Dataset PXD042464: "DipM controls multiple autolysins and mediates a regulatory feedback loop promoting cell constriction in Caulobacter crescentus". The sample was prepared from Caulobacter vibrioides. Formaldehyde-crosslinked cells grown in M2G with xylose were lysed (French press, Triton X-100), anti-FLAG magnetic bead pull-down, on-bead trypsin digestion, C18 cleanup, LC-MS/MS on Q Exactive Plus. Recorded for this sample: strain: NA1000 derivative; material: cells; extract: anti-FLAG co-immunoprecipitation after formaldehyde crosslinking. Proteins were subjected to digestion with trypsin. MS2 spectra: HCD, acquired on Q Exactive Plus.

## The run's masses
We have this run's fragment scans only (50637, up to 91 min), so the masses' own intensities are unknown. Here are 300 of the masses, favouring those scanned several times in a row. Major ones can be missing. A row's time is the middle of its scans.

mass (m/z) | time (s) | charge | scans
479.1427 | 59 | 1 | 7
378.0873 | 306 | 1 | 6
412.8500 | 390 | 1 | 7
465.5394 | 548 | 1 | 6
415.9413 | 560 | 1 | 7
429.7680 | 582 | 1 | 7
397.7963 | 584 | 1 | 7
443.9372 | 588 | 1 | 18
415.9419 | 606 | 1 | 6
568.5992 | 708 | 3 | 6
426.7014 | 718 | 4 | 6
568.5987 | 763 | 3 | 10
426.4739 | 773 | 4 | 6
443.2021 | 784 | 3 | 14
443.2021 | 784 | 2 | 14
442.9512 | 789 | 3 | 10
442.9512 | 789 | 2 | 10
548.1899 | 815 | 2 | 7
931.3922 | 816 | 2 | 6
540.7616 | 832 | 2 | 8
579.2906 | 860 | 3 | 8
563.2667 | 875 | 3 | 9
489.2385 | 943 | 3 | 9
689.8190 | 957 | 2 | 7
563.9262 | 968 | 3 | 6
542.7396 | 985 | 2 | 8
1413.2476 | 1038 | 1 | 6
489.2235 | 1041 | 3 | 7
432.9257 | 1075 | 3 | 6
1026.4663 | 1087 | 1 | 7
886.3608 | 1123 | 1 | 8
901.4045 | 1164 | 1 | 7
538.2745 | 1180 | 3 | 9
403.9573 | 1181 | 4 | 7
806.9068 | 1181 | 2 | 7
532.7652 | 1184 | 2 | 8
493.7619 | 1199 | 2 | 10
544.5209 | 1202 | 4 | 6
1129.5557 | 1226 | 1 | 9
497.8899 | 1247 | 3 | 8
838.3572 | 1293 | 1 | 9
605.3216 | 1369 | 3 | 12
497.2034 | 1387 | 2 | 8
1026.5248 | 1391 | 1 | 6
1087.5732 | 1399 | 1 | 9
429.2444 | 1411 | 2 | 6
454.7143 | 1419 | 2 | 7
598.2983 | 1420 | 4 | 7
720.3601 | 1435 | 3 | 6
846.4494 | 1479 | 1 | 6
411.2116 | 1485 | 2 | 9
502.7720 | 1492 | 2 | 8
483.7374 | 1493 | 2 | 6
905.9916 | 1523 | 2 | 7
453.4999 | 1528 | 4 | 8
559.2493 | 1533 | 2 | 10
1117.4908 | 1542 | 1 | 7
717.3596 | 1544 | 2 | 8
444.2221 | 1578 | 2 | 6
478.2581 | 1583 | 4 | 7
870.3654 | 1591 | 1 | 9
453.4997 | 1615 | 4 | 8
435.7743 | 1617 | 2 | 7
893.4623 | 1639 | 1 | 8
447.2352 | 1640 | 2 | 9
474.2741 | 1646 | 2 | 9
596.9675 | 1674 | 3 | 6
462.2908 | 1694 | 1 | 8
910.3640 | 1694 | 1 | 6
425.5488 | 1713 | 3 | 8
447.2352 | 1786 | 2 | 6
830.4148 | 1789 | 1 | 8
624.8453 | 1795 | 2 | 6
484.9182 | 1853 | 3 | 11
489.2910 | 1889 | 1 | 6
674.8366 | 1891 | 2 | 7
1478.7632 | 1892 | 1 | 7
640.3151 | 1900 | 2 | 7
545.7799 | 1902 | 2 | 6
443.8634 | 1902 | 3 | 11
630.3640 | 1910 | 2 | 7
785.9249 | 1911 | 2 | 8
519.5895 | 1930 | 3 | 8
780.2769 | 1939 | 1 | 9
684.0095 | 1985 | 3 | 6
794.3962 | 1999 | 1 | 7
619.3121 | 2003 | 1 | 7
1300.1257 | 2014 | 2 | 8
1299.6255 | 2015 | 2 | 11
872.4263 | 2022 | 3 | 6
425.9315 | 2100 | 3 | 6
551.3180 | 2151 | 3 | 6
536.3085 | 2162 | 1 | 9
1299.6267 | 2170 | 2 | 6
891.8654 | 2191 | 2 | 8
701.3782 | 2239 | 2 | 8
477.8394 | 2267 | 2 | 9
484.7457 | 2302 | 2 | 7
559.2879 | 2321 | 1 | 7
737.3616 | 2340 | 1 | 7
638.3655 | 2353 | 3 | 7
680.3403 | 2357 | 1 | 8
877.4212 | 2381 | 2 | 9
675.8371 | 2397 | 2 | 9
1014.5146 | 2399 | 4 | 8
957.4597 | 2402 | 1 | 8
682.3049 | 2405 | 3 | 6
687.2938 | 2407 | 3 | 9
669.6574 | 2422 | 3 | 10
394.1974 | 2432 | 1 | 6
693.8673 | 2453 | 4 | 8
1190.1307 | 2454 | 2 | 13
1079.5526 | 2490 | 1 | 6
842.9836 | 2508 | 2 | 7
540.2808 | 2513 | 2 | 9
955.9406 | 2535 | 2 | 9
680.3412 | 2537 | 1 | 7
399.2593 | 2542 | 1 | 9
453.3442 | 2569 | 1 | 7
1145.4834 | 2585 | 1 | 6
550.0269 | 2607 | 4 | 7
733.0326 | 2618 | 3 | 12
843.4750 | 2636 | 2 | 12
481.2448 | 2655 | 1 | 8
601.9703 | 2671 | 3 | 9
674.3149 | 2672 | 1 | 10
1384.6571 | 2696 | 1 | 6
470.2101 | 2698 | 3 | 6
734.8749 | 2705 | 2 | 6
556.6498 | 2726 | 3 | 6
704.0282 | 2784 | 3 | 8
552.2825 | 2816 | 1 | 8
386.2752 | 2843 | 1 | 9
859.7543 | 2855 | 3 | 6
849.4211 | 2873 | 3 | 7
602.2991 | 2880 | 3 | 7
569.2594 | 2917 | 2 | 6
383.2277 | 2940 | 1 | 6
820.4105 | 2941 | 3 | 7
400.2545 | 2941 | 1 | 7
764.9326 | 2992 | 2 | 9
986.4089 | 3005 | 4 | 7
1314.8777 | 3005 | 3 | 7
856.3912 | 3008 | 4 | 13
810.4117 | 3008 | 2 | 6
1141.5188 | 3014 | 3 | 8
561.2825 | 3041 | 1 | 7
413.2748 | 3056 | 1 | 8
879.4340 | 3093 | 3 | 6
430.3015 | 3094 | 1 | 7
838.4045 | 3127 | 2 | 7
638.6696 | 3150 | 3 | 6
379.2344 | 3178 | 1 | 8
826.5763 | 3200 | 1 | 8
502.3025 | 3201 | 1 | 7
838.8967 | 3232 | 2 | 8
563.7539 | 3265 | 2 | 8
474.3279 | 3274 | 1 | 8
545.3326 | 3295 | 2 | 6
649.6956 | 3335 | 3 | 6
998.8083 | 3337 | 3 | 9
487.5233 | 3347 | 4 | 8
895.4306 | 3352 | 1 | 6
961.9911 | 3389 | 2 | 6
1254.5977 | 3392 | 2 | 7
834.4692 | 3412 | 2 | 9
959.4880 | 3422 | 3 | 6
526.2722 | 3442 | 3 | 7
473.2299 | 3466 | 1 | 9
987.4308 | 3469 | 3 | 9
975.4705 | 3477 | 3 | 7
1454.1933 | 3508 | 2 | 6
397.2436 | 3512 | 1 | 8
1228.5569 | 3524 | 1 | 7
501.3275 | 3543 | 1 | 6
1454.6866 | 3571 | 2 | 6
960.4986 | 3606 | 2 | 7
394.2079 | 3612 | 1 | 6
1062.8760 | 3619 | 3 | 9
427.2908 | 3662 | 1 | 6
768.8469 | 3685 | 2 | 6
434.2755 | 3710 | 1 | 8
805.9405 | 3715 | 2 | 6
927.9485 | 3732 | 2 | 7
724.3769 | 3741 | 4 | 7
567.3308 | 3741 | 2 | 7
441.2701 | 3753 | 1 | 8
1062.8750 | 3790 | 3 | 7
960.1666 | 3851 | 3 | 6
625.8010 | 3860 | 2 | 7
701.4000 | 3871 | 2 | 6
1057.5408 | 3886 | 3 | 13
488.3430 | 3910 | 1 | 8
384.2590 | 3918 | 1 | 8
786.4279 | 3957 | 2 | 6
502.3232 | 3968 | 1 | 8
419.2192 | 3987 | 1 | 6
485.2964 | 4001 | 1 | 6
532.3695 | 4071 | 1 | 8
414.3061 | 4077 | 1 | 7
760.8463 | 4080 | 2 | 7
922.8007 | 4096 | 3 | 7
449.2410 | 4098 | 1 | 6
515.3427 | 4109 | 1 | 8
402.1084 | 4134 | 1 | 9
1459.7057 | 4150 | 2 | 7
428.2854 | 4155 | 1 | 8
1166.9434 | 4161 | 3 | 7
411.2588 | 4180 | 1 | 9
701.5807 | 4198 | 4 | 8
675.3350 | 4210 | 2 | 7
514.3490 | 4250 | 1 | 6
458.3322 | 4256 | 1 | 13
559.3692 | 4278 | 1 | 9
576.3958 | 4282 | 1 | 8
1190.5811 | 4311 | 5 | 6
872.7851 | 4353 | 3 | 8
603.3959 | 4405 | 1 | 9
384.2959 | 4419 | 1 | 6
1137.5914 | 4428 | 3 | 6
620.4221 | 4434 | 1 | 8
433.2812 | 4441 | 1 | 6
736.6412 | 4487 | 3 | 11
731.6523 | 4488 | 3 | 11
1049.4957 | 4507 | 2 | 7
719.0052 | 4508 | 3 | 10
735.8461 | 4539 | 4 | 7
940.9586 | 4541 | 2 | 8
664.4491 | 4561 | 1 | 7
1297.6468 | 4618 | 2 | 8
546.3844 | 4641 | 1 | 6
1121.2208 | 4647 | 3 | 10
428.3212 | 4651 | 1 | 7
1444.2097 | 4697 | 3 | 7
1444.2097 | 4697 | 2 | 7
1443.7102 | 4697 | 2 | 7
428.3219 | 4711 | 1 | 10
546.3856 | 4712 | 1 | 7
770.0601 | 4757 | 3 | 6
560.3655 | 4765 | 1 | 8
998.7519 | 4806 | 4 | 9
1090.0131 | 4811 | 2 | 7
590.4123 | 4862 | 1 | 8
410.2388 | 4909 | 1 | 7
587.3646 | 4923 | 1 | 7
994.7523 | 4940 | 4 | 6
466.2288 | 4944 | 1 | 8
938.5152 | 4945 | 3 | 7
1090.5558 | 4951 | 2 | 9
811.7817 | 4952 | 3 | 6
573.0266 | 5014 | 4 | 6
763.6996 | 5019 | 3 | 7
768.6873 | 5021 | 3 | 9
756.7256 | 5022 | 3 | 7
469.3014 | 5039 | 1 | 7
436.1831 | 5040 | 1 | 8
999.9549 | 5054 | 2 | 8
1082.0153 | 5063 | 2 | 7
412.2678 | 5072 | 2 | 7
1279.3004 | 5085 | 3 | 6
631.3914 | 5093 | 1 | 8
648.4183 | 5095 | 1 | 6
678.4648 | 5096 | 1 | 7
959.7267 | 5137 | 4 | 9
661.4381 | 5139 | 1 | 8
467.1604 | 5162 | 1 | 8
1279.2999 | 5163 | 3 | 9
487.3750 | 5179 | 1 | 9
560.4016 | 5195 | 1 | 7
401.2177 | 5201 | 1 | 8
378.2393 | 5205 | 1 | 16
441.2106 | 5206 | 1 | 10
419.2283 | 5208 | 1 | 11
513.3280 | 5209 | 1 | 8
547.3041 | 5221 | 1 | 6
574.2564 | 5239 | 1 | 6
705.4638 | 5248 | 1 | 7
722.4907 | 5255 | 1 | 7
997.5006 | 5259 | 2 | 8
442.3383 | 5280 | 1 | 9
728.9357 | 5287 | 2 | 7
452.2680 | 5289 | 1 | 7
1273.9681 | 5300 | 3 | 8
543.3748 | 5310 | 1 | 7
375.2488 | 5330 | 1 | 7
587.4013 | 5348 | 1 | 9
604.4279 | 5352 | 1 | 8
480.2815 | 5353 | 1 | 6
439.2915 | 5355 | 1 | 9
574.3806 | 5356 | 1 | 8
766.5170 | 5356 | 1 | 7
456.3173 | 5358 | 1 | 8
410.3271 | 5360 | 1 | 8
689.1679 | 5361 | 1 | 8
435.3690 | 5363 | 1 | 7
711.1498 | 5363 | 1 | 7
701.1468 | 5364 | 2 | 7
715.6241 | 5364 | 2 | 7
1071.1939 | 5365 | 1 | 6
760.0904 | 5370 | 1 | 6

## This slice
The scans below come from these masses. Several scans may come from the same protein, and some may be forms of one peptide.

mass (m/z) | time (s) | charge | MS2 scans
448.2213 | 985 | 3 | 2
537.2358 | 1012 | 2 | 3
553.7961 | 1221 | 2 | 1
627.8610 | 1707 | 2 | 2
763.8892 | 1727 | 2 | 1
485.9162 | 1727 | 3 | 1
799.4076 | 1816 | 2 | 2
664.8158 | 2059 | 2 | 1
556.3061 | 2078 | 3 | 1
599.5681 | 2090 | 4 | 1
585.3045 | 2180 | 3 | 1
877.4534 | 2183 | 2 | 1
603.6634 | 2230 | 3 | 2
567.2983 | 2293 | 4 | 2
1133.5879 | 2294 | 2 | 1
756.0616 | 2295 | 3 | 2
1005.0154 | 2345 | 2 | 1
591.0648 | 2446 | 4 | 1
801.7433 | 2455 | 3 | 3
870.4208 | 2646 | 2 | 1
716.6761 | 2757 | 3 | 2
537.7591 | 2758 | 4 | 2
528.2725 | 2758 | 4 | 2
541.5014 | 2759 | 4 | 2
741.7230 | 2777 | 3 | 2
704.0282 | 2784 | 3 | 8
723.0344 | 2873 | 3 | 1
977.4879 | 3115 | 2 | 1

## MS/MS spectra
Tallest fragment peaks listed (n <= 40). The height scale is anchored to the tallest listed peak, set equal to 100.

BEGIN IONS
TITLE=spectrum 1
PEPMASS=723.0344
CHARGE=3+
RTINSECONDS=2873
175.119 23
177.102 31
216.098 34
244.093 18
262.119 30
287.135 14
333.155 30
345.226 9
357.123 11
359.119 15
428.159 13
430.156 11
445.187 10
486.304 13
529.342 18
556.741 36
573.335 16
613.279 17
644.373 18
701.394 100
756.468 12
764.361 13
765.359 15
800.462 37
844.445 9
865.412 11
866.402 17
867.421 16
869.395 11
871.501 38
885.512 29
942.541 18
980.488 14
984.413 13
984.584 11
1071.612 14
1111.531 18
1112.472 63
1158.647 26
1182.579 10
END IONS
Peptide: (+57.02)-DADAAAGHFAQIAAVGASPITR (tentative) / D(+57.02)ADAAAGHFAQIAAVGASPITR (speculative)
The doubt is over which residue is modified.
Explained peaks (top candidate): 175.119 y_1, 486.304 y_4, 573.335 y_5, 644.373 y_6, 701.394 y_7, 800.462 y_8, 871.501 y_9, 942.541 y_10, 244.093 b_2, 359.119 b_3, 430.156 b_4, 984.413 b_10, 1112.472 b_11, 556.741 b_11++, 613.279 b_12++, 216.098 a_2

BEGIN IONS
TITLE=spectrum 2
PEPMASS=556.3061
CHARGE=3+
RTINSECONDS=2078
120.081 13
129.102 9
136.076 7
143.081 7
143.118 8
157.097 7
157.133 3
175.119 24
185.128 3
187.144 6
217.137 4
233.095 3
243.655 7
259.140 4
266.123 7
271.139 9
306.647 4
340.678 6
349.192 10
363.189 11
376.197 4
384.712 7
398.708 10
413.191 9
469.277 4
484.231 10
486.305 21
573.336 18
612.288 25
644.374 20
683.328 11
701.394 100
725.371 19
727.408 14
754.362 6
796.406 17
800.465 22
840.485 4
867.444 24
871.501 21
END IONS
Peptide: AGHFAQIAAVGASPITR (firm)
Explained peaks: 175.119 y_1, 486.305 y_4, 243.655 y_4++, 573.336 y_5, 644.374 y_6, 701.394 y_7, 800.465 y_8, 871.501 y_9, 266.123 b_3, 413.191 b_4, 484.231 b_5, 612.288 b_6, 306.647 b_6++, 725.371 b_7, 363.189 b_7++, 796.406 b_8, 398.708 b_8++, 867.444 b_9, 259.140 y_2-NH3, 469.277 y_4-NH3, 129.102 int. VG-CO, 143.081 int. AA, 157.097 int. VG, 157.133 int. IA-CO, 185.128 int. IA, 120.081 imm. F

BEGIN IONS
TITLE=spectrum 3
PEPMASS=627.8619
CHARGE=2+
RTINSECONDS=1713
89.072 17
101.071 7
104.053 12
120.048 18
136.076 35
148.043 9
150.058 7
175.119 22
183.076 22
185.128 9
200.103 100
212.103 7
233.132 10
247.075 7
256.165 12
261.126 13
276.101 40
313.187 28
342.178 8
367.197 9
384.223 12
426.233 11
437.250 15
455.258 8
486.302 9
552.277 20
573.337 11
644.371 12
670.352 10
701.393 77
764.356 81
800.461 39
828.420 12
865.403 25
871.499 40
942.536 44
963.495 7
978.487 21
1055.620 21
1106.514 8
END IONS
Against scan 2, the neutral mass is about 412.19 Da lighter. The peaks in common include scan 2's y_1, y_4, y_5, y_6, y_7, y_8 and y_9. Shifted by that mass: that scan's b_6 to 200.103 (b_2 here), b_7 to 313.187 (b_3 here), b_8 to 384.223 (b_4 here), b_9 to 455.258 (b_5 here).
Peptide: AQIAAVGASPITR (firm)
Explained peaks: 175.119 y_1, 486.302 y_4, 573.337 y_5, 644.371 y_6, 701.393 y_7, 800.461 y_8, 871.499 y_9, 942.536 y_10, 1055.620 y_11, 200.103 b_2, 313.187 b_3, 384.223 b_4, 455.258 b_5, 183.076 b_2-NH3, 367.197 b_4-NH3, 437.250 b_5-H2O, 185.128 int. IA, 256.165 int. IAA, 101.071 imm. Q

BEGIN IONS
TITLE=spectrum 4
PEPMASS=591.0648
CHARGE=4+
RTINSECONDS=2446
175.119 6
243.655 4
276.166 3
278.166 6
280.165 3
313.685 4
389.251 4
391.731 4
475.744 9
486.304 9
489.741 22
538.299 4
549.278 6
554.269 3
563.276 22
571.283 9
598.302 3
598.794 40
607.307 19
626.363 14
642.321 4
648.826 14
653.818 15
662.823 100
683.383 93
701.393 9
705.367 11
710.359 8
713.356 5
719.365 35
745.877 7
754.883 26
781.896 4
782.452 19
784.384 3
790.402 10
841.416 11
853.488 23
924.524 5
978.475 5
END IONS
Relative to scan 2, this peptide measures about 694.33 Da heavier. Shared peaks include scan 2's y_1, y_4 and y_4++.
Peptide: LRDADAAAGHFAQIAAVGAS(-18.01)PITR (good)
Explained peaks: 175.119 y_1, 276.166 y_2, 389.251 y_3, 486.304 y_4, 243.655 y_4++, 278.166 y_5++, 626.363 y_6, 313.685 y_6++, 683.383 y_7, 782.452 y_8, 391.731 y_8++, 853.488 y_9, 924.524 y_10, 571.283 b_5, 642.321 b_6, 713.356 b_7, 841.416 b_9, 978.475 b_10, 489.741 b_10++, 563.276 b_11++, 598.794 b_12++, 662.823 b_13++, 719.365 b_14++, 754.883 b_15++, 790.402 b_16++, 538.299 y_5-NH3, 554.269 b_11-H2O++, 653.818 b_13-H2O++, 710.359 b_14-H2O++, 745.877 b_15-H2O++, 781.896 b_16-NH3++, 280.165 int. S(-18.01)PI

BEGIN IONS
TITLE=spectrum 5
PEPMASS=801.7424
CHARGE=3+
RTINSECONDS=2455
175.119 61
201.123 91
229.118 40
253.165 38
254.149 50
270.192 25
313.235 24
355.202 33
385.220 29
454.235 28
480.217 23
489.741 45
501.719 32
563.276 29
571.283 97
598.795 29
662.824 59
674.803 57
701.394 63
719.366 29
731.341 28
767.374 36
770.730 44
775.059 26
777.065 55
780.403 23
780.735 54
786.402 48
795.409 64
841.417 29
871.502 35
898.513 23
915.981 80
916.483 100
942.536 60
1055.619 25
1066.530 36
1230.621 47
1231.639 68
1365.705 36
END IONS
Peptide: unassigned

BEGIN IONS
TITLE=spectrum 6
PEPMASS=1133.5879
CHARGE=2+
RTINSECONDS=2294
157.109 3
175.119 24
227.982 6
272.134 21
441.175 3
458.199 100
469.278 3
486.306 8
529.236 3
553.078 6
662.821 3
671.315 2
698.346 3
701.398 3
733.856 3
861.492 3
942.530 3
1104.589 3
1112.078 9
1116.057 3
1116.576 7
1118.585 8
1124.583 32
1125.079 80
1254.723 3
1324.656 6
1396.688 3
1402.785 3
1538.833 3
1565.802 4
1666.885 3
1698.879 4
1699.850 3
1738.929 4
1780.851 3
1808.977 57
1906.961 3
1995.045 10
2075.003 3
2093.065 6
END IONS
Relative to scan 2, the neutral mass is about 599.26 Da heavier. Recurring here: scan 2's y_1, y_4 and y_7. Shifted by that mass, divided by the ion's charge: scan 2's b_7 to 1324.656 (b_13 here), b_7++ to 662.821 (b_13++ here), b_8++ to 698.346 (b_14++ here).
Peptide: RDADAAAGHFAQIAAVGASPITR (firm)
Explained peaks: 175.119 y_1, 486.306 y_4, 701.398 y_7, 942.530 y_10, 1254.723 y_13, 1538.833 y_15, 1666.885 y_17, 1808.977 y_19, 1995.045 y_21, 272.134 b_2, 458.199 b_4, 529.236 b_5, 671.315 b_7, 1324.656 b_13, 662.821 b_13++, 698.346 b_14++, 733.856 b_15++, 1565.802 b_16, 1780.851 b_19, 157.109 y_1-H2O, 469.278 y_4-NH3, 1906.961 y_20-NH3, 2093.065 y_22-NH3, 441.175 b_4-NH3, 2075.003 b_22-NH3, 1124.583 precursor-H2O++, 1125.079 precursor-NH3++

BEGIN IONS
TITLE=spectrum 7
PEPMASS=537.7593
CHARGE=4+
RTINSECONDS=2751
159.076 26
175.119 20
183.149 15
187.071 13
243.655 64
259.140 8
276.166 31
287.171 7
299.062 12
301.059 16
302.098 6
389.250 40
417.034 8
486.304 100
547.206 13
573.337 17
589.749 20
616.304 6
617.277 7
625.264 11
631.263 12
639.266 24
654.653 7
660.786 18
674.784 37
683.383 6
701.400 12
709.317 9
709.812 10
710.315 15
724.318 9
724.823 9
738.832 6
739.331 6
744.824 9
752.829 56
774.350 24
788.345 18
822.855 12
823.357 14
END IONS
Peptide: unassigned

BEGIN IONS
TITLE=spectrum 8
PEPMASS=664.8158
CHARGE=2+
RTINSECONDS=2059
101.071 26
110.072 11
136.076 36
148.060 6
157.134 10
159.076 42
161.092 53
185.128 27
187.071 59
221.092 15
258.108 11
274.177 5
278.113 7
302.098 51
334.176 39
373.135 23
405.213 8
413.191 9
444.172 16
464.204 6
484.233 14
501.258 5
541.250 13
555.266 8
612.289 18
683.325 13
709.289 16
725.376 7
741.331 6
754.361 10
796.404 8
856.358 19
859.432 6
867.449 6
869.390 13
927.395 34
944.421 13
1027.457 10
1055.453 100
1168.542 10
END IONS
Peptide: DADAAAGHFAQIAA (firm)
Explained peaks: 161.092 y_2, 274.177 y_3, 187.071 b_2, 302.098 b_3, 373.135 b_4, 444.172 b_5, 709.289 b_8, 856.358 b_9, 927.395 b_10, 464.204 b_10++, 1055.453 b_11, 1168.542 b_12, 159.076 a_2, 1027.457 a_11, 157.134 int. IA-CO, 185.128 int. IA, 258.108 int. ADA, 413.191 int. AGHF, 484.233 int. HFAQ, 101.071 imm. Q, 110.072 imm. H

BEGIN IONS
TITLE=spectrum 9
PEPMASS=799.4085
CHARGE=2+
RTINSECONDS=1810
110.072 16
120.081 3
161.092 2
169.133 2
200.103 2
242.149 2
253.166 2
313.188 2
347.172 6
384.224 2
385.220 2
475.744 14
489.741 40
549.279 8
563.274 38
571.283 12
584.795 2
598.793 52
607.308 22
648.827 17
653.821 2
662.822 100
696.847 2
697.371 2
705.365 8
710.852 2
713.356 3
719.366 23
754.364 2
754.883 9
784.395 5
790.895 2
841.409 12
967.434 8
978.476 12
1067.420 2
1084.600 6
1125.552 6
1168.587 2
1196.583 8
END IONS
Relative to scan 8, this peptide measures about 269.19 Da heavier. Shared peaks include scan 8's y_2. Shifted by that mass: scan 8's b_3 to 571.283 (b_5 here), b_5 to 713.356 (b_7 here), b_8 to 978.476 (b_10 here), b_9 to 1125.552 (b_11 here), b_10 to 1196.583 (b_12 here).
Peptide: LRDADAAAGHFAQIAA (firm)
Explained peaks: 161.092 y_2, 607.308 y_13++, 385.220 b_3, 571.283 b_5, 713.356 b_7, 784.395 b_8, 841.409 b_9, 978.476 b_10, 489.741 b_10++, 1125.552 b_11, 563.274 b_11++, 1196.583 b_12, 598.793 b_12++, 662.822 b_13++, 719.366 b_14++, 754.883 b_15++, 384.224 y_4-H2O, 253.166 b_2-NH3, 653.821 b_13-H2O++, 710.852 b_14-NH3++, 1168.587 a_12, 790.895 precursor-NH3++, 200.103 int. AQ, 242.149 int. QI, 313.188 int. AQI, 347.172 int. FAQ, 110.072 imm. H, 120.081 imm. F

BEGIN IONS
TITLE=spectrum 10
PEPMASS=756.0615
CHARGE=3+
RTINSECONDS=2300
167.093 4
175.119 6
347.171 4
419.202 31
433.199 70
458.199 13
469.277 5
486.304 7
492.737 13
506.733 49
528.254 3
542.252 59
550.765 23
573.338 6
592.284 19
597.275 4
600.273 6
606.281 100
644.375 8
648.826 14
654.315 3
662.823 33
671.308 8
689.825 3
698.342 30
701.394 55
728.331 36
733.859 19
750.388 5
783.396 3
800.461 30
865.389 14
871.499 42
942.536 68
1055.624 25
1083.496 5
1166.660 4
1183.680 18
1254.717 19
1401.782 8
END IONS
Same neutral mass as scan 6, in a different charge state and at about the same time. Recurring here: that scan's b_13++, b_14++, b_15++, y_1, y_4, y_7, y_10 and y_13.
Peptide: RDADAAAGHFAQIAAVGASPITR (firm)
Explained peaks: 175.119 y_1, 486.304 y_4, 573.338 y_5, 644.375 y_6, 701.394 y_7, 800.461 y_8, 871.499 y_9, 942.536 y_10, 1055.624 y_11, 1183.680 y_12, 1254.717 y_13, 1401.782 y_14, 458.199 b_4, 600.273 b_6, 671.308 b_7, 728.331 b_8, 865.389 b_9, 433.199 b_9++, 506.733 b_10++, 1083.496 b_11, 542.252 b_11++, 606.281 b_12++, 662.823 b_13++, 698.342 b_14++, 733.859 b_15++, 783.396 b_16++, 469.277 y_4-NH3, 1166.660 y_12-NH3, 597.275 b_12-H2O++, 654.315 b_13-NH3++, 689.825 b_14-NH3++, 750.388 precursor-NH3+++, 347.171 int. FAQ

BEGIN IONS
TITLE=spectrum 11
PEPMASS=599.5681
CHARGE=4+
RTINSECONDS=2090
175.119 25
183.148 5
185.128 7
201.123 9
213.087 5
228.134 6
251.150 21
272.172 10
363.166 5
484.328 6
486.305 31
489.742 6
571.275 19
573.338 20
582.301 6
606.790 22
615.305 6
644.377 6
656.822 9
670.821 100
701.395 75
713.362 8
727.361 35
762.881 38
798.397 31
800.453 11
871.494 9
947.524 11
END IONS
Relative to scan 4, this peptide measures about 34.01 Da heavier. The peaks in common include scan 4's b_5, b_7, y_1 and y_4.
Peptide: LRDADAAAGH(+15.99)FAQIAAVGASPITR (tentative)
Explained peaks: 175.119 y_1, 486.305 y_4, 573.338 y_5, 644.377 y_6, 701.395 y_7, 800.453 y_8, 871.494 y_9, 571.275 b_5, 713.362 b_7, 606.790 b_12++, 670.821 b_13++, 727.361 b_14++, 762.881 b_15++, 798.397 b_16++, 185.128 int. IA, 228.134 int. AVG

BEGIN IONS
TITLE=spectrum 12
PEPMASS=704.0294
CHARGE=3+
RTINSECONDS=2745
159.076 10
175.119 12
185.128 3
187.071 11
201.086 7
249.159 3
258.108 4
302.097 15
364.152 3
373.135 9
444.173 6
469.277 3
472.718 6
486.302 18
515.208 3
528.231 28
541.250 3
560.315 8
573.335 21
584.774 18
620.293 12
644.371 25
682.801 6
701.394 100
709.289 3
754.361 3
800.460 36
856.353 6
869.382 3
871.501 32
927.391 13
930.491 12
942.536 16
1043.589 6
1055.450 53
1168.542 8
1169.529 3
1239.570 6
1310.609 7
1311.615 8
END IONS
Against scan 6, this peptide measures about 156.09 Da lighter. Recurring here: scan 6's y_1, y_4, y_7 and y_10. Moved by the same mass, divided by the ion's charge: scan 6's b_4 to 302.097 (b_3 here), b_5 to 373.135 (b_4 here), b_7 to 515.208 (b_6 here), b_13 to 1168.542 (b_12 here), b_13++ to 584.774 (b_12++ here).
Peptide: DADAAAGHFAQIAAVGASPITR (firm)
Explained peaks: 175.119 y_1, 486.302 y_4, 573.335 y_5, 644.371 y_6, 701.394 y_7, 800.460 y_8, 871.501 y_9, 942.536 y_10, 187.071 b_2, 302.097 b_3, 373.135 b_4, 444.173 b_5, 515.208 b_6, 709.289 b_8, 856.353 b_9, 927.391 b_10, 1055.450 b_11, 528.231 b_11++, 1168.542 b_12, 584.774 b_12++, 1239.570 b_13, 620.293 b_13++, 1310.609 b_14, 469.277 y_4-NH3, 159.076 a_2, 185.128 int. IA, 258.108 int. ADA, 1311.615 b_14 M+1

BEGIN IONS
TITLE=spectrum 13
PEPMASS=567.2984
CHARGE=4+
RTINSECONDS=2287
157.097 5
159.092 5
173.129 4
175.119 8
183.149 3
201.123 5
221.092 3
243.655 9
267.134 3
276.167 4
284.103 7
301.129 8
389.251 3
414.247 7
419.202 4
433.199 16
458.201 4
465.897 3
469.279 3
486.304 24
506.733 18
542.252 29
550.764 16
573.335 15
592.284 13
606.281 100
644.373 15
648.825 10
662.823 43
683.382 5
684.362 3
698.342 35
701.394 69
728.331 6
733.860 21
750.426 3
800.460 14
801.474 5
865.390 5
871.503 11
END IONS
Same neutral mass as scan 10, in a different charge state and at about the same time. Recurring here: that scan's b_15++, y_1, y_4, y_5, y_6, y_7, y_8 and y_9.
Peptide: RDADAAAGHFAQIAAVGASPITR (firm)
Explained peaks: 175.119 y_1, 276.167 y_2, 389.251 y_3, 486.304 y_4, 243.655 y_4++, 573.335 y_5, 644.373 y_6, 701.394 y_7, 800.460 y_8, 871.503 y_9, 458.201 b_4, 728.331 b_8, 865.390 b_9, 433.199 b_9++, 506.733 b_10++, 542.252 b_11++, 606.281 b_12++, 662.823 b_13++, 698.342 b_14++, 465.897 b_14+++, 733.860 b_15++, 469.279 y_4-NH3, 683.382 y_7-H2O, 684.362 y_7-NH3, 221.092 b_4-NH3++, 157.097 int. VG

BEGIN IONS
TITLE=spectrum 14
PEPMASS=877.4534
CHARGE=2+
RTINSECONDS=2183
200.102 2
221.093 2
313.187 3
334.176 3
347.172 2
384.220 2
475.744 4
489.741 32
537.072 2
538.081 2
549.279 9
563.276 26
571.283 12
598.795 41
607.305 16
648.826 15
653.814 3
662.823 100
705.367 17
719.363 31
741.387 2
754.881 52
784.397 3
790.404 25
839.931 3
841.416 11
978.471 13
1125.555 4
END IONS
Compared with scan 9, the neutral mass is about 156.09 Da heavier. Shared peaks include scan 9's b_10, b_10++, b_11, b_11++, b_12++, b_13++, b_14++ and b_15++.
Peptide: LRDADAAAGHFAQIAAVG (firm)
Explained peaks: 571.283 b_5, 784.397 b_8, 841.416 b_9, 978.471 b_10, 489.741 b_10++, 1125.555 b_11, 563.276 b_11++, 598.795 b_12++, 662.823 b_13++, 719.363 b_14++, 754.881 b_15++, 790.404 b_16++, 839.931 b_17++, 653.814 b_13-H2O++, 200.102 int. AQ, 313.187 int. AQI, 347.172 int. FAQ

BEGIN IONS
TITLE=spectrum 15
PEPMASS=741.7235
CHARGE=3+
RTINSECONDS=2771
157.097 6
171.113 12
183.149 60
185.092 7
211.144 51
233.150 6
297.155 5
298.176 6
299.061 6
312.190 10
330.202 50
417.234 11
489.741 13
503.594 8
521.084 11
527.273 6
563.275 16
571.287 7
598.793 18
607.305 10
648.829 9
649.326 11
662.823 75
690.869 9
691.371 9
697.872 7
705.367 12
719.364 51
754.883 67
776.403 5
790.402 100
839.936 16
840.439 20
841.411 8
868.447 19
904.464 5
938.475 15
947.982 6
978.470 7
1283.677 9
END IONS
Against scan 14, the neutral mass is about 469.26 Da heavier. The peaks in common include that scan's b_10++, b_11++, b_12++, b_13++, b_14++, b_15++, b_16++ and b_17++.
Peptide: LRDADAAAGHFAQIAAVGASPIT (firm)
Explained peaks: 233.150 y_2, 330.202 y_3, 417.234 y_4, 571.287 b_5, 841.411 b_9, 978.470 b_10, 489.741 b_10++, 563.275 b_11++, 598.793 b_12++, 662.823 b_13++, 719.364 b_14++, 754.883 b_15++, 790.402 b_16++, 839.936 b_17++, 868.447 b_18++, 312.190 y_3-H2O, 938.475 b_20-H2O++, 157.097 int. VG, 171.113 int. AV, 183.149 int. PI-CO, 185.092 int. SP, 211.144 int. PI, 298.176 int. SPI, 840.439 b_17++ M+1

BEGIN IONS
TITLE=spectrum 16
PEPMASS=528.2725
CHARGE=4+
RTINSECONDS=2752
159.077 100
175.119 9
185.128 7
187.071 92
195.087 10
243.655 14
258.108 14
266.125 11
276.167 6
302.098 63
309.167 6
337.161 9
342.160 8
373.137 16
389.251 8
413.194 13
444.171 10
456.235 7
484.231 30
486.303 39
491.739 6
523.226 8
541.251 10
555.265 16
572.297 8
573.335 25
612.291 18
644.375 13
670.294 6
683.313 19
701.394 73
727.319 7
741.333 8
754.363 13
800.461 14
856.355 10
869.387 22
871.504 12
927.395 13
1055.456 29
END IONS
The same neutral mass as scan 12, at another charge and at about the same time. Recurring here: scan 12's b_11, y_1, y_4, y_5, y_6, y_7, y_8 and y_9.
Peptide: DADAAAGHFAQIAAVGASPITR (firm)
Explained peaks: 175.119 y_1, 276.167 y_2, 389.251 y_3, 486.303 y_4, 243.655 y_4++, 573.335 y_5, 644.375 y_6, 701.394 y_7, 800.461 y_8, 871.504 y_9, 187.071 b_2, 302.098 b_3, 373.137 b_4, 444.171 b_5, 856.355 b_9, 927.395 b_10, 1055.456 b_11, 159.077 a_2, 185.128 int. IA, 195.087 int. GH, 258.108 int. ADA, 266.125 int. AGH, 337.161 int. AAGH, 413.194 int. AGHF, 484.231 int. HFAQ

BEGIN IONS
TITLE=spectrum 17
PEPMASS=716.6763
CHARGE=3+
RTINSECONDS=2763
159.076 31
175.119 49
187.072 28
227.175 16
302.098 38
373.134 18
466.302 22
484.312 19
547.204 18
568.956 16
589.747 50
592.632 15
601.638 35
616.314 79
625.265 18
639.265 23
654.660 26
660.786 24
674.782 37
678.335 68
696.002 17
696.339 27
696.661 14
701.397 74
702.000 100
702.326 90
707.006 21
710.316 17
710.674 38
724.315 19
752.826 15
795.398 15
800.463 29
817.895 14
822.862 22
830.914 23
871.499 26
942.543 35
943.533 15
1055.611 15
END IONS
Peptide: unknown

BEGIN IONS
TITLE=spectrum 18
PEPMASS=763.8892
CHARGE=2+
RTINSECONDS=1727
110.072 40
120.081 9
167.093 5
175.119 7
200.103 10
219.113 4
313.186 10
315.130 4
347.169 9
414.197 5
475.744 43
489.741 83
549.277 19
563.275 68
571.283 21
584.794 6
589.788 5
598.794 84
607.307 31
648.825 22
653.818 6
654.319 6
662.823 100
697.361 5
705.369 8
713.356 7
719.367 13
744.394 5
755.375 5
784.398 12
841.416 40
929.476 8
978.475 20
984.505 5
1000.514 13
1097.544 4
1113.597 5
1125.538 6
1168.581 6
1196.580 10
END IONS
Compared with scan 9, the neutral mass is about 71.04 Da lighter. The peaks in common include scan 9's b_10, b_10++, b_11, b_11++, b_12, b_12++, b_13++ and b_14++.
Peptide: LRDADAAAGHFAQIA (firm)
Explained peaks: 571.283 b_5, 713.356 b_7, 784.398 b_8, 841.416 b_9, 978.475 b_10, 489.741 b_10++, 1125.538 b_11, 563.275 b_11++, 1196.580 b_12, 598.794 b_12++, 662.823 b_13++, 719.367 b_14++, 313.186 y_3-H2O, 589.788 b_12-H2O++, 653.818 b_13-H2O++, 1097.544 a_11, 1168.581 a_12, 755.375 precursor-NH3++, 200.103 int. AQ, 219.113 int. FA, 347.169 int. FAQ, 110.072 imm. H, 120.081 imm. F, 654.319 b_13-H2O++ M+1

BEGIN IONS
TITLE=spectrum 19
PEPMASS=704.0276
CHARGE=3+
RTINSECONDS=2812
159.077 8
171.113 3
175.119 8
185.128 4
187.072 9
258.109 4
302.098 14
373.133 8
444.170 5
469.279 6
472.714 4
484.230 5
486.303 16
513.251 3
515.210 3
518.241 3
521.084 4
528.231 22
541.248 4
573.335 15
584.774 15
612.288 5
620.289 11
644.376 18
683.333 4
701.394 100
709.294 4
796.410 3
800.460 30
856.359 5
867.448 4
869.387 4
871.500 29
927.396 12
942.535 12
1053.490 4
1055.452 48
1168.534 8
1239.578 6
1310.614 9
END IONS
Same neutral mass as scan 16, in a different charge state. Recurring here: scan 16's b_11, y_1, y_4, y_5, y_6, y_7, y_8 and y_9.
Peptide: DADAAAGHFAQIAAVGASPITR (firm)
Explained peaks: 175.119 y_1, 486.303 y_4, 573.335 y_5, 644.376 y_6, 701.394 y_7, 800.460 y_8, 871.500 y_9, 942.535 y_10, 187.072 b_2, 302.098 b_3, 373.133 b_4, 444.170 b_5, 515.210 b_6, 709.294 b_8, 856.359 b_9, 927.396 b_10, 1055.452 b_11, 528.231 b_11++, 1168.534 b_12, 584.774 b_12++, 1239.578 b_13, 620.289 b_13++, 1310.614 b_14, 469.279 y_4-NH3, 159.077 a_2, 171.113 int. AV, 185.128 int. IA, 258.109 int. ADA, 484.230 int. HFAQ

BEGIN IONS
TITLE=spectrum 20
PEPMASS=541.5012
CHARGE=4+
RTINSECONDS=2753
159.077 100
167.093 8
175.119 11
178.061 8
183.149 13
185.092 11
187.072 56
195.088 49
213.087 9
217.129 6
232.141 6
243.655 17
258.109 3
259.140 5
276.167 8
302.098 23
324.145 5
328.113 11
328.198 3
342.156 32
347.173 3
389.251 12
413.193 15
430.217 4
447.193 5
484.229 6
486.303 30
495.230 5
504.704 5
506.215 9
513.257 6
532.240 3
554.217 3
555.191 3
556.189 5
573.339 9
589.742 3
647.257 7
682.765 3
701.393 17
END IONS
Peptide: DADAAAGHFAQIAAVGASPITR, carrying an iron(III) ion in place of three protons (+52.911 Da) at an undetermined site (tentative)
Explained peaks: 175.119 y_1, 276.167 y_2, 389.251 y_3, 486.303 y_4, 243.655 y_4++, 573.339 y_5, 701.393 y_7, 187.072 b_2, 259.140 y_2-NH3, 159.077 a_2, 167.093 int. GH-CO, 185.092 int. SP, 195.088 int. GH, 342.156 int. GHF, 347.173 int. FAQ, 413.193 int. AGHF, 484.229 int. HFAQ

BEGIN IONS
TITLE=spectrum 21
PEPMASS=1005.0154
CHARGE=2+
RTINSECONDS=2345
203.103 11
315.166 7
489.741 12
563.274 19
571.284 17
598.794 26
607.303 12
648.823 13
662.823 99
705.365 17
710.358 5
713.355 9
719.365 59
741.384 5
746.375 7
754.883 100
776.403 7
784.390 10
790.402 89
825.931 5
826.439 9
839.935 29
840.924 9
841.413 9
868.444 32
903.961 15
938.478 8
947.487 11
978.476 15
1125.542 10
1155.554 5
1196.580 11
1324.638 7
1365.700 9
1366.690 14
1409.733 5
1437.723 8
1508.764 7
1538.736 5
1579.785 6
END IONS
Relative to scan 15, the neutral mass is about 214.13 Da lighter. Recurring here: scan 15's b_11++, b_12++, b_13++, b_14++, b_15++, b_16++, b_17++ and b_18++. Moved by the same mass: that scan's y_4 to 203.103 (y_2 here).
Peptide: LRDADAAAGHFAQIAAVGASP (firm)
Explained peaks: 203.103 y_2, 571.284 b_5, 713.355 b_7, 784.390 b_8, 841.413 b_9, 978.476 b_10, 489.741 b_10++, 1125.542 b_11, 563.274 b_11++, 1196.580 b_12, 598.794 b_12++, 1324.638 b_13, 662.823 b_13++, 1437.723 b_14, 719.365 b_14++, 1508.764 b_15, 754.883 b_15++, 1579.785 b_16, 790.402 b_16++, 839.935 b_17++, 868.444 b_18++, 903.961 b_19++, 947.487 b_20++, 710.358 b_14-H2O++, 746.375 b_15-NH3++, 938.478 b_20-H2O++, 1409.733 a_14, 315.166 int. VGAS

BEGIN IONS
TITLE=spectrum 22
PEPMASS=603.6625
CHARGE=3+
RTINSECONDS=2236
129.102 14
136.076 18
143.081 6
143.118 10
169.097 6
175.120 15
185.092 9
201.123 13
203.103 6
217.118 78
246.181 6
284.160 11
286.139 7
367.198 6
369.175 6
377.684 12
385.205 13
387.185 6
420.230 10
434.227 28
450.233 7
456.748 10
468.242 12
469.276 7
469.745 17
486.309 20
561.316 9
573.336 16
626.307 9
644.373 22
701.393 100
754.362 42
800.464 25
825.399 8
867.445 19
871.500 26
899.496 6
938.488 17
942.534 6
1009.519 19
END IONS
Against scan 2, this peptide measures about 142.07 Da heavier. The peaks in common include that scan's y_1, y_4, y_5, y_6, y_7, y_8 and y_9. Shifted by that mass, divided by the ion's charge: that scan's b_5 to 626.307 (b_7 here), b_6 to 754.362 (b_8 here), b_6++ to 377.684 (b_8++ here), b_7 to 867.445 (b_9 here), b_7++ to 434.227 (b_9++ here).
Peptide: AAAGHFAQIAAVGASPITR (firm)
Explained peaks: 175.120 y_1, 486.309 y_4, 573.336 y_5, 644.373 y_6, 701.393 y_7, 800.464 y_8, 871.500 y_9, 942.534 y_10, 143.081 b_2, 626.307 b_7, 754.362 b_8, 377.684 b_8++, 867.445 b_9, 434.227 b_9++, 938.488 b_10, 469.745 b_10++, 1009.519 b_11, 469.276 y_4-NH3, 369.175 b_8-NH3++, 185.092 int. SP

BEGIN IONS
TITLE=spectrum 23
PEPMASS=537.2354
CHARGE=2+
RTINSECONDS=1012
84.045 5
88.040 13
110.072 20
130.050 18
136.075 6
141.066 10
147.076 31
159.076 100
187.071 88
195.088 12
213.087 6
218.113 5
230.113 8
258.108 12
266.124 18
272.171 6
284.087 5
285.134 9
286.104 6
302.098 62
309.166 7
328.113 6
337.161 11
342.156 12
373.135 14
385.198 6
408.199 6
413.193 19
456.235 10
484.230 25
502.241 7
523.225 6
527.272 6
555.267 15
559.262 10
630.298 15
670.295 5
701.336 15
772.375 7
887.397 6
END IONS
Relative to scan 8, this peptide measures about 255.16 Da lighter. Recurring here: that scan's b_2, b_3 and b_4.
Peptide: DADAAAGHFAQ (firm)
Explained peaks: 147.076 y_1, 218.113 y_2, 502.241 y_4, 559.262 y_5, 630.298 y_6, 701.336 y_7, 772.375 y_8, 887.397 y_9, 187.071 b_2, 302.098 b_3, 373.135 b_4, 130.050 y_1-NH3, 484.230 y_4-H2O, 284.087 b_3-H2O, 88.040 a_1, 159.076 a_2, 195.088 int. GH, 258.108 int. ADA, 266.124 int. AGH, 285.134 int. HF, 337.161 int. AAGH, 342.156 int. GHF, 413.193 int. AGHF, 84.045 imm. Q-NH3, 110.072 imm. H

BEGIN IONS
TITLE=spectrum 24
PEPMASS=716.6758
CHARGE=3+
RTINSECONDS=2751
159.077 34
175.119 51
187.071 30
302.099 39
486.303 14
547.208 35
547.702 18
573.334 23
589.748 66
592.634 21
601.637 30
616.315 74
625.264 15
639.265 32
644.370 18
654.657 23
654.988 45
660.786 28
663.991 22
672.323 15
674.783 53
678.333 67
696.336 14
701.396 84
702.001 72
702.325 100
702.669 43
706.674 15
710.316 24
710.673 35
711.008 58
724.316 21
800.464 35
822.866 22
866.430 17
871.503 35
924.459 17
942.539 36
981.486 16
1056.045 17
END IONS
Peptide: DADAAAGHFAQIAAVGASPITR and a calcium ion in place of two protons (+37.947 Da), position not fixed by the fragments (tentative)
Explained peaks: 175.119 y_1, 486.303 y_4, 573.334 y_5, 644.370 y_6, 701.396 y_7, 800.464 y_8, 871.503 y_9, 942.539 y_10, 981.486 y_20++, 654.657 y_20+++, 678.333 y_21+++, 187.071 b_2, 547.208 b_11++, 639.265 b_13++, 674.783 b_14++, 724.316 b_15++, 822.866 b_18-H2O++, 159.077 a_2, 710.673 precursor-H2O+++, 711.008 precursor-NH3+++, 654.988 y_20+++ M+1

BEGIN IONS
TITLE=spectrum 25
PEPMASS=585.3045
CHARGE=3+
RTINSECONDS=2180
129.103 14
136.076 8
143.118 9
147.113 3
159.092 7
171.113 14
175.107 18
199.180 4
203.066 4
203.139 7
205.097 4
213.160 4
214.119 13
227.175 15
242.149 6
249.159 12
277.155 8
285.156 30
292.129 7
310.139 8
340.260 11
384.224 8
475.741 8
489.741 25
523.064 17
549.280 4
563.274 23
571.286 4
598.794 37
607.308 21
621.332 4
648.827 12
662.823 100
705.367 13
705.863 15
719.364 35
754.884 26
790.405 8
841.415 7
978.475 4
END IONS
Same neutral mass as scan 14, in a different charge state and at about the same time. Shared peaks include that scan's b_10, b_10++, b_11++, b_12++, b_13++, b_14++, b_15++ and b_16++.
Peptide: LRDADAAAGHFAQIAAVG (firm)
Explained peaks: 175.107 y_2, 571.286 b_5, 841.415 b_9, 978.475 b_10, 489.741 b_10++, 563.274 b_11++, 598.794 b_12++, 662.823 b_13++, 719.364 b_14++, 754.884 b_15++, 790.405 b_16++, 143.118 int. AV-CO, 171.113 int. AV, 214.119 int. AAA, 242.149 int. QI, 384.224 int. AQIA

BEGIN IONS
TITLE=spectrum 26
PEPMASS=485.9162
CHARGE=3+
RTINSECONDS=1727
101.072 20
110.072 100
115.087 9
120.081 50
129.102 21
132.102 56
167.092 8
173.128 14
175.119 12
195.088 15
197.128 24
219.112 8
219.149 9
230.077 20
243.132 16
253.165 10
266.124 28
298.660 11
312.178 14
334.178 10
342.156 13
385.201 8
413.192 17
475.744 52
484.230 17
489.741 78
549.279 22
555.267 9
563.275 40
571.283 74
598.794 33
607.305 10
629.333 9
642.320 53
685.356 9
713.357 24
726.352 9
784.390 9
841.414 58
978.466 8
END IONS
Compared with scan 18, the neutral mass is about 71.04 Da lighter. The peaks in common include scan 18's b_5, b_7, b_8, b_9, b_10, b_10++, b_11++ and b_12++.
Peptide: LRDADAAAGHFAQI (firm)
Explained peaks: 132.102 y_1, 571.283 b_5, 642.320 b_6, 713.357 b_7, 784.390 b_8, 841.414 b_9, 978.466 b_10, 489.741 b_10++, 563.275 b_11++, 598.794 b_12++, 243.132 y_2-NH3, 726.352 y_7-NH3, 253.165 b_2-NH3, 167.092 int. GH-CO, 195.088 int. GH, 219.112 int. FA, 266.124 int. AGH, 342.156 int. GHF, 413.192 int. AGHF, 484.230 int. HFAQ, 101.072 imm. Q, 110.072 imm. H, 120.081 imm. F

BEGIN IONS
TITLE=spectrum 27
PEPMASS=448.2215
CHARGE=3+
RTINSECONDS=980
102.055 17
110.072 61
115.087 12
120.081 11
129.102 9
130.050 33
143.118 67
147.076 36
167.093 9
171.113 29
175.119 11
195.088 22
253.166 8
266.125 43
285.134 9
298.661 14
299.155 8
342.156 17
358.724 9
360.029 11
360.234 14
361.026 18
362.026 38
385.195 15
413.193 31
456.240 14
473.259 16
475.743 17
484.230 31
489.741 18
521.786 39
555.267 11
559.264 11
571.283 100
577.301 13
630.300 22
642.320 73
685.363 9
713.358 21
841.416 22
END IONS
Compared with scan 26, this peptide measures about 113.08 Da lighter. The peaks in common include scan 26's b_5, b_6, b_7, b_9 and b_10++.
Peptide: LRDADAAAGHFAQ (firm)
Explained peaks: 147.076 y_1, 559.264 y_5, 630.300 y_6, 571.283 b_5, 642.320 b_6, 713.358 b_7, 841.416 b_9, 489.741 b_10++, 130.050 y_1-NH3, 484.230 y_4-H2O, 253.166 b_2-NH3, 685.363 a_7, 167.093 int. GH-CO, 195.088 int. GH, 266.125 int. AGH, 285.134 int. HF, 342.156 int. GHF, 413.193 int. AGHF, 110.072 imm. H, 120.081 imm. F

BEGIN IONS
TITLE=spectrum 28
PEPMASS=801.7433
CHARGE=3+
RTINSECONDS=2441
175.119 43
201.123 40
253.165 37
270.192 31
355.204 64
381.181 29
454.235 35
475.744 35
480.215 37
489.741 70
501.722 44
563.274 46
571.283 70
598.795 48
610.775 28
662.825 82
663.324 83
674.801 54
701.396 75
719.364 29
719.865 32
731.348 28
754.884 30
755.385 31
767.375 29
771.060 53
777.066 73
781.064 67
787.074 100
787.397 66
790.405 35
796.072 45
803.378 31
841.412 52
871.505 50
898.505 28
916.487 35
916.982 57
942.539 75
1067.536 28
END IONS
Peptide: unknown

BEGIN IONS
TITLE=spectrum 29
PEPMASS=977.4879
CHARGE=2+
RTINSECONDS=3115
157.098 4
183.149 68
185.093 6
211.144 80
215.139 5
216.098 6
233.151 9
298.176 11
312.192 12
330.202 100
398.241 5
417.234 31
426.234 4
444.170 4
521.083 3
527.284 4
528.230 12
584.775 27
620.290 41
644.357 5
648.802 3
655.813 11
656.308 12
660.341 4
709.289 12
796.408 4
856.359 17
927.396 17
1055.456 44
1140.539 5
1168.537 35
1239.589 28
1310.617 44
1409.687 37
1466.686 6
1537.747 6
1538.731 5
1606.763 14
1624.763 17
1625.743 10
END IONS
Relative to scan 16, this peptide measures about 156.10 Da lighter. Shared peaks include scan 16's b_5, b_9, b_10 and b_11. Shifted by that mass: that scan's y_3 to 233.151 (y_2 here), y_4 to 330.202 (y_3 here), y_5 to 417.234 (y_4 here), y_8 to 644.357 (y_7 here).
Peptide: DADAAAGHFAQIAAVGASPIT (firm)
Explained peaks: 233.151 y_2, 330.202 y_3, 417.234 y_4, 644.357 y_7, 444.170 b_5, 709.289 b_8, 856.359 b_9, 927.396 b_10, 1055.456 b_11, 528.230 b_11++, 1168.537 b_12, 584.775 b_12++, 1239.589 b_13, 620.290 b_13++, 1310.617 b_14, 655.813 b_14++, 1409.687 b_15, 1466.686 b_16, 1537.747 b_17, 1624.763 b_18, 215.139 y_2-H2O, 312.192 y_3-H2O, 527.284 y_6-H2O, 1606.763 b_18-H2O, 1140.539 a_12, 157.098 int. VG, 183.149 int. PI-CO, 185.093 int. SP, 211.144 int. PI, 216.098 int. GAS, 298.176 int. SPI, 656.308 b_14++ M+1

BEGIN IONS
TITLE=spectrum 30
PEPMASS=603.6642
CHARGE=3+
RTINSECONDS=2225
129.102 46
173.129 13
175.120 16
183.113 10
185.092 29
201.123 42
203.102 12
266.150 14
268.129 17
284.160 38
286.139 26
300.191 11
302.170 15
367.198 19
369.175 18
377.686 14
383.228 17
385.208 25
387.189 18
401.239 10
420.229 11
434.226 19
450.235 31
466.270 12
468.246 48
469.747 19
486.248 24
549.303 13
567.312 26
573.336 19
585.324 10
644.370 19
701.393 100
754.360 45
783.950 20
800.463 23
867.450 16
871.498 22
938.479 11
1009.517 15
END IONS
Same precursor as scan 22 and at about the same time. The peaks in common include that scan's b_10++, b_11, y_1, y_5, y_6, y_7, y_8 and y_9.
Peptide: AAAGHFAQIAAVGASPITR (good)
Explained peaks: 175.120 y_1, 573.336 y_5, 644.370 y_6, 701.393 y_7, 800.463 y_8, 871.498 y_9, 754.360 b_8, 377.686 b_8++, 867.450 b_9, 434.226 b_9++, 938.479 b_10, 469.747 b_10++, 1009.517 b_11, 369.175 b_8-NH3++

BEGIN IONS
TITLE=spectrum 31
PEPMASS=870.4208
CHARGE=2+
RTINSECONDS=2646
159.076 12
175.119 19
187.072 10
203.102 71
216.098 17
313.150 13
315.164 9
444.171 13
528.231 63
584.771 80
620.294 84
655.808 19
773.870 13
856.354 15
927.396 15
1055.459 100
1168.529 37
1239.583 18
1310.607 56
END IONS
Relative to scan 29, this peptide measures about 214.13 Da lighter. The peaks in common include scan 29's b_11, b_11++, b_12, b_12++, b_13, b_13++, b_14 and b_14++. Shifted by that mass: scan 29's y_4 to 203.102 (y_2 here).
Peptide: DADAAAGHFAQIAAVGASP (firm)
Explained peaks: 203.102 y_2, 187.072 b_2, 444.171 b_5, 856.354 b_9, 927.396 b_10, 1055.459 b_11, 528.231 b_11++, 1168.529 b_12, 584.771 b_12++, 1239.583 b_13, 620.294 b_13++, 1310.607 b_14, 655.808 b_14++, 313.150 y_4-H2O, 159.076 a_2, 216.098 int. GAS, 315.164 int. VGAS

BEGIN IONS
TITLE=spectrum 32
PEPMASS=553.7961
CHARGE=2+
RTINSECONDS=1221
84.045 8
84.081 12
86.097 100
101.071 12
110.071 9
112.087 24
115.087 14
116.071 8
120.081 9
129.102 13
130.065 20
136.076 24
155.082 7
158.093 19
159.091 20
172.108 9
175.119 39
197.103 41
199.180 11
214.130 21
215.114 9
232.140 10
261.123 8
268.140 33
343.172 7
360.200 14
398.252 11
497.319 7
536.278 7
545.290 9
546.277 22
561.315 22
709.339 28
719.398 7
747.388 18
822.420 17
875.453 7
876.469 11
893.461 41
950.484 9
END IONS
Peptide: GRALYWQGR (firm)
Explained peaks: 175.119 y_1, 232.140 y_2, 360.200 y_3, 546.277 y_4, 709.339 y_5, 822.420 y_6, 893.461 y_7, 214.130 b_2, 398.252 b_4, 561.315 b_5, 747.388 b_6, 875.453 b_7, 158.093 y_1-NH3, 215.114 y_2-NH3, 343.172 y_3-NH3, 197.103 b_2-NH3, 268.140 b_3-NH3, 719.398 a_6, 545.290 precursor-NH3++, 84.045 imm. Q-NH3, 86.097 imm. L/I, 101.071 imm. Q, 112.087 imm. R-NH3, 136.076 imm. Y, 159.091 imm. W

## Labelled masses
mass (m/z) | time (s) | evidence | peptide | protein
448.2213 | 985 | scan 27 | LRDADAAAGHFAQ | sdpA
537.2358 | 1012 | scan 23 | DADAAAGHFAQ | sdpA
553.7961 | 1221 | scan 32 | GRALYWQGR | sdpA
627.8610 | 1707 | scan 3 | AQIAAVGASPITR | sdpA
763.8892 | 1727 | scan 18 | LRDADAAAGHFAQIA | sdpA
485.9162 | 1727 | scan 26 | LRDADAAAGHFAQI | sdpA
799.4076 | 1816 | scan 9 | LRDADAAAGHFAQIAA | sdpA
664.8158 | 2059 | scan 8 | DADAAAGHFAQIAA | sdpA
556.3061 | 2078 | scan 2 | AGHFAQIAAVGASPITR | sdpA
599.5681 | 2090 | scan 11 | LRDADAAAGH(+15.99)FAQIAAVGASPITR (uncertain) | sdpA, if the peptide is right
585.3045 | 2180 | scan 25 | LRDADAAAGHFAQIAAVG | sdpA
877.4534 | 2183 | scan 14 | LRDADAAAGHFAQIAAVG | sdpA
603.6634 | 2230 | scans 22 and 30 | AAAGHFAQIAAVGASPITR | sdpA
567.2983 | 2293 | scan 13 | RDADAAAGHFAQIAAVGASPITR | sdpA
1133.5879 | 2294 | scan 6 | RDADAAAGHFAQIAAVGASPITR | sdpA
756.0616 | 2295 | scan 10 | RDADAAAGHFAQIAAVGASPITR | sdpA
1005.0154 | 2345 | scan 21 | LRDADAAAGHFAQIAAVGASP | sdpA
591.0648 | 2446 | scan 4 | LRDADAAAGHFAQIAAVGAS(-18.01)PITR | sdpA
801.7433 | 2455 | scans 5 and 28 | no label | -
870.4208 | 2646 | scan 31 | DADAAAGHFAQIAAVGASP | sdpA
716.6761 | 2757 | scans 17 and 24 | DADAAAGHFAQIAAVGASPITR and a calcium ion in place of two protons (+37.947 Da), position not fixed by the fragments (only a guess) | sdpA, if the peptide is right
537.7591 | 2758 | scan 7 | no label | -
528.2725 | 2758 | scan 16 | DADAAAGHFAQIAAVGASPITR | sdpA
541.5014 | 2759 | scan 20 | DADAAAGHFAQIAAVGASPITR with an iron(III) ion in place of three protons (+52.911 Da); the site is not settled (only a guess) | sdpA, if the peptide is right
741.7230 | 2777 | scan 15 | LRDADAAAGHFAQIAAVGASPIT | sdpA
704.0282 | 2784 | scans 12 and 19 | DADAAAGHFAQIAAVGASPITR | sdpA
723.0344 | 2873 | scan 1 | (+57.02)-DADAAAGHFAQIAAVGASPITR (only a guess) | sdpA, if the peptide is right
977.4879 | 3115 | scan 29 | DADAAAGHFAQIAAVGASPIT | sdpA

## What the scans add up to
- Scans 2, 3, 4, 6, 8, 9, 10, 12, 13, 14, 15, 16, 18, 19, 21, 22, 23, 25, 26, 27, 29, 30, 31 and 32: 18 peptides of Soluble lytic murein transglycosylase SdpA (sdpA, A0A0H3C7P1). These scans cover residues 353-385 of its 699 residues. Scans 1, 11, 20 and 24 may belong here too.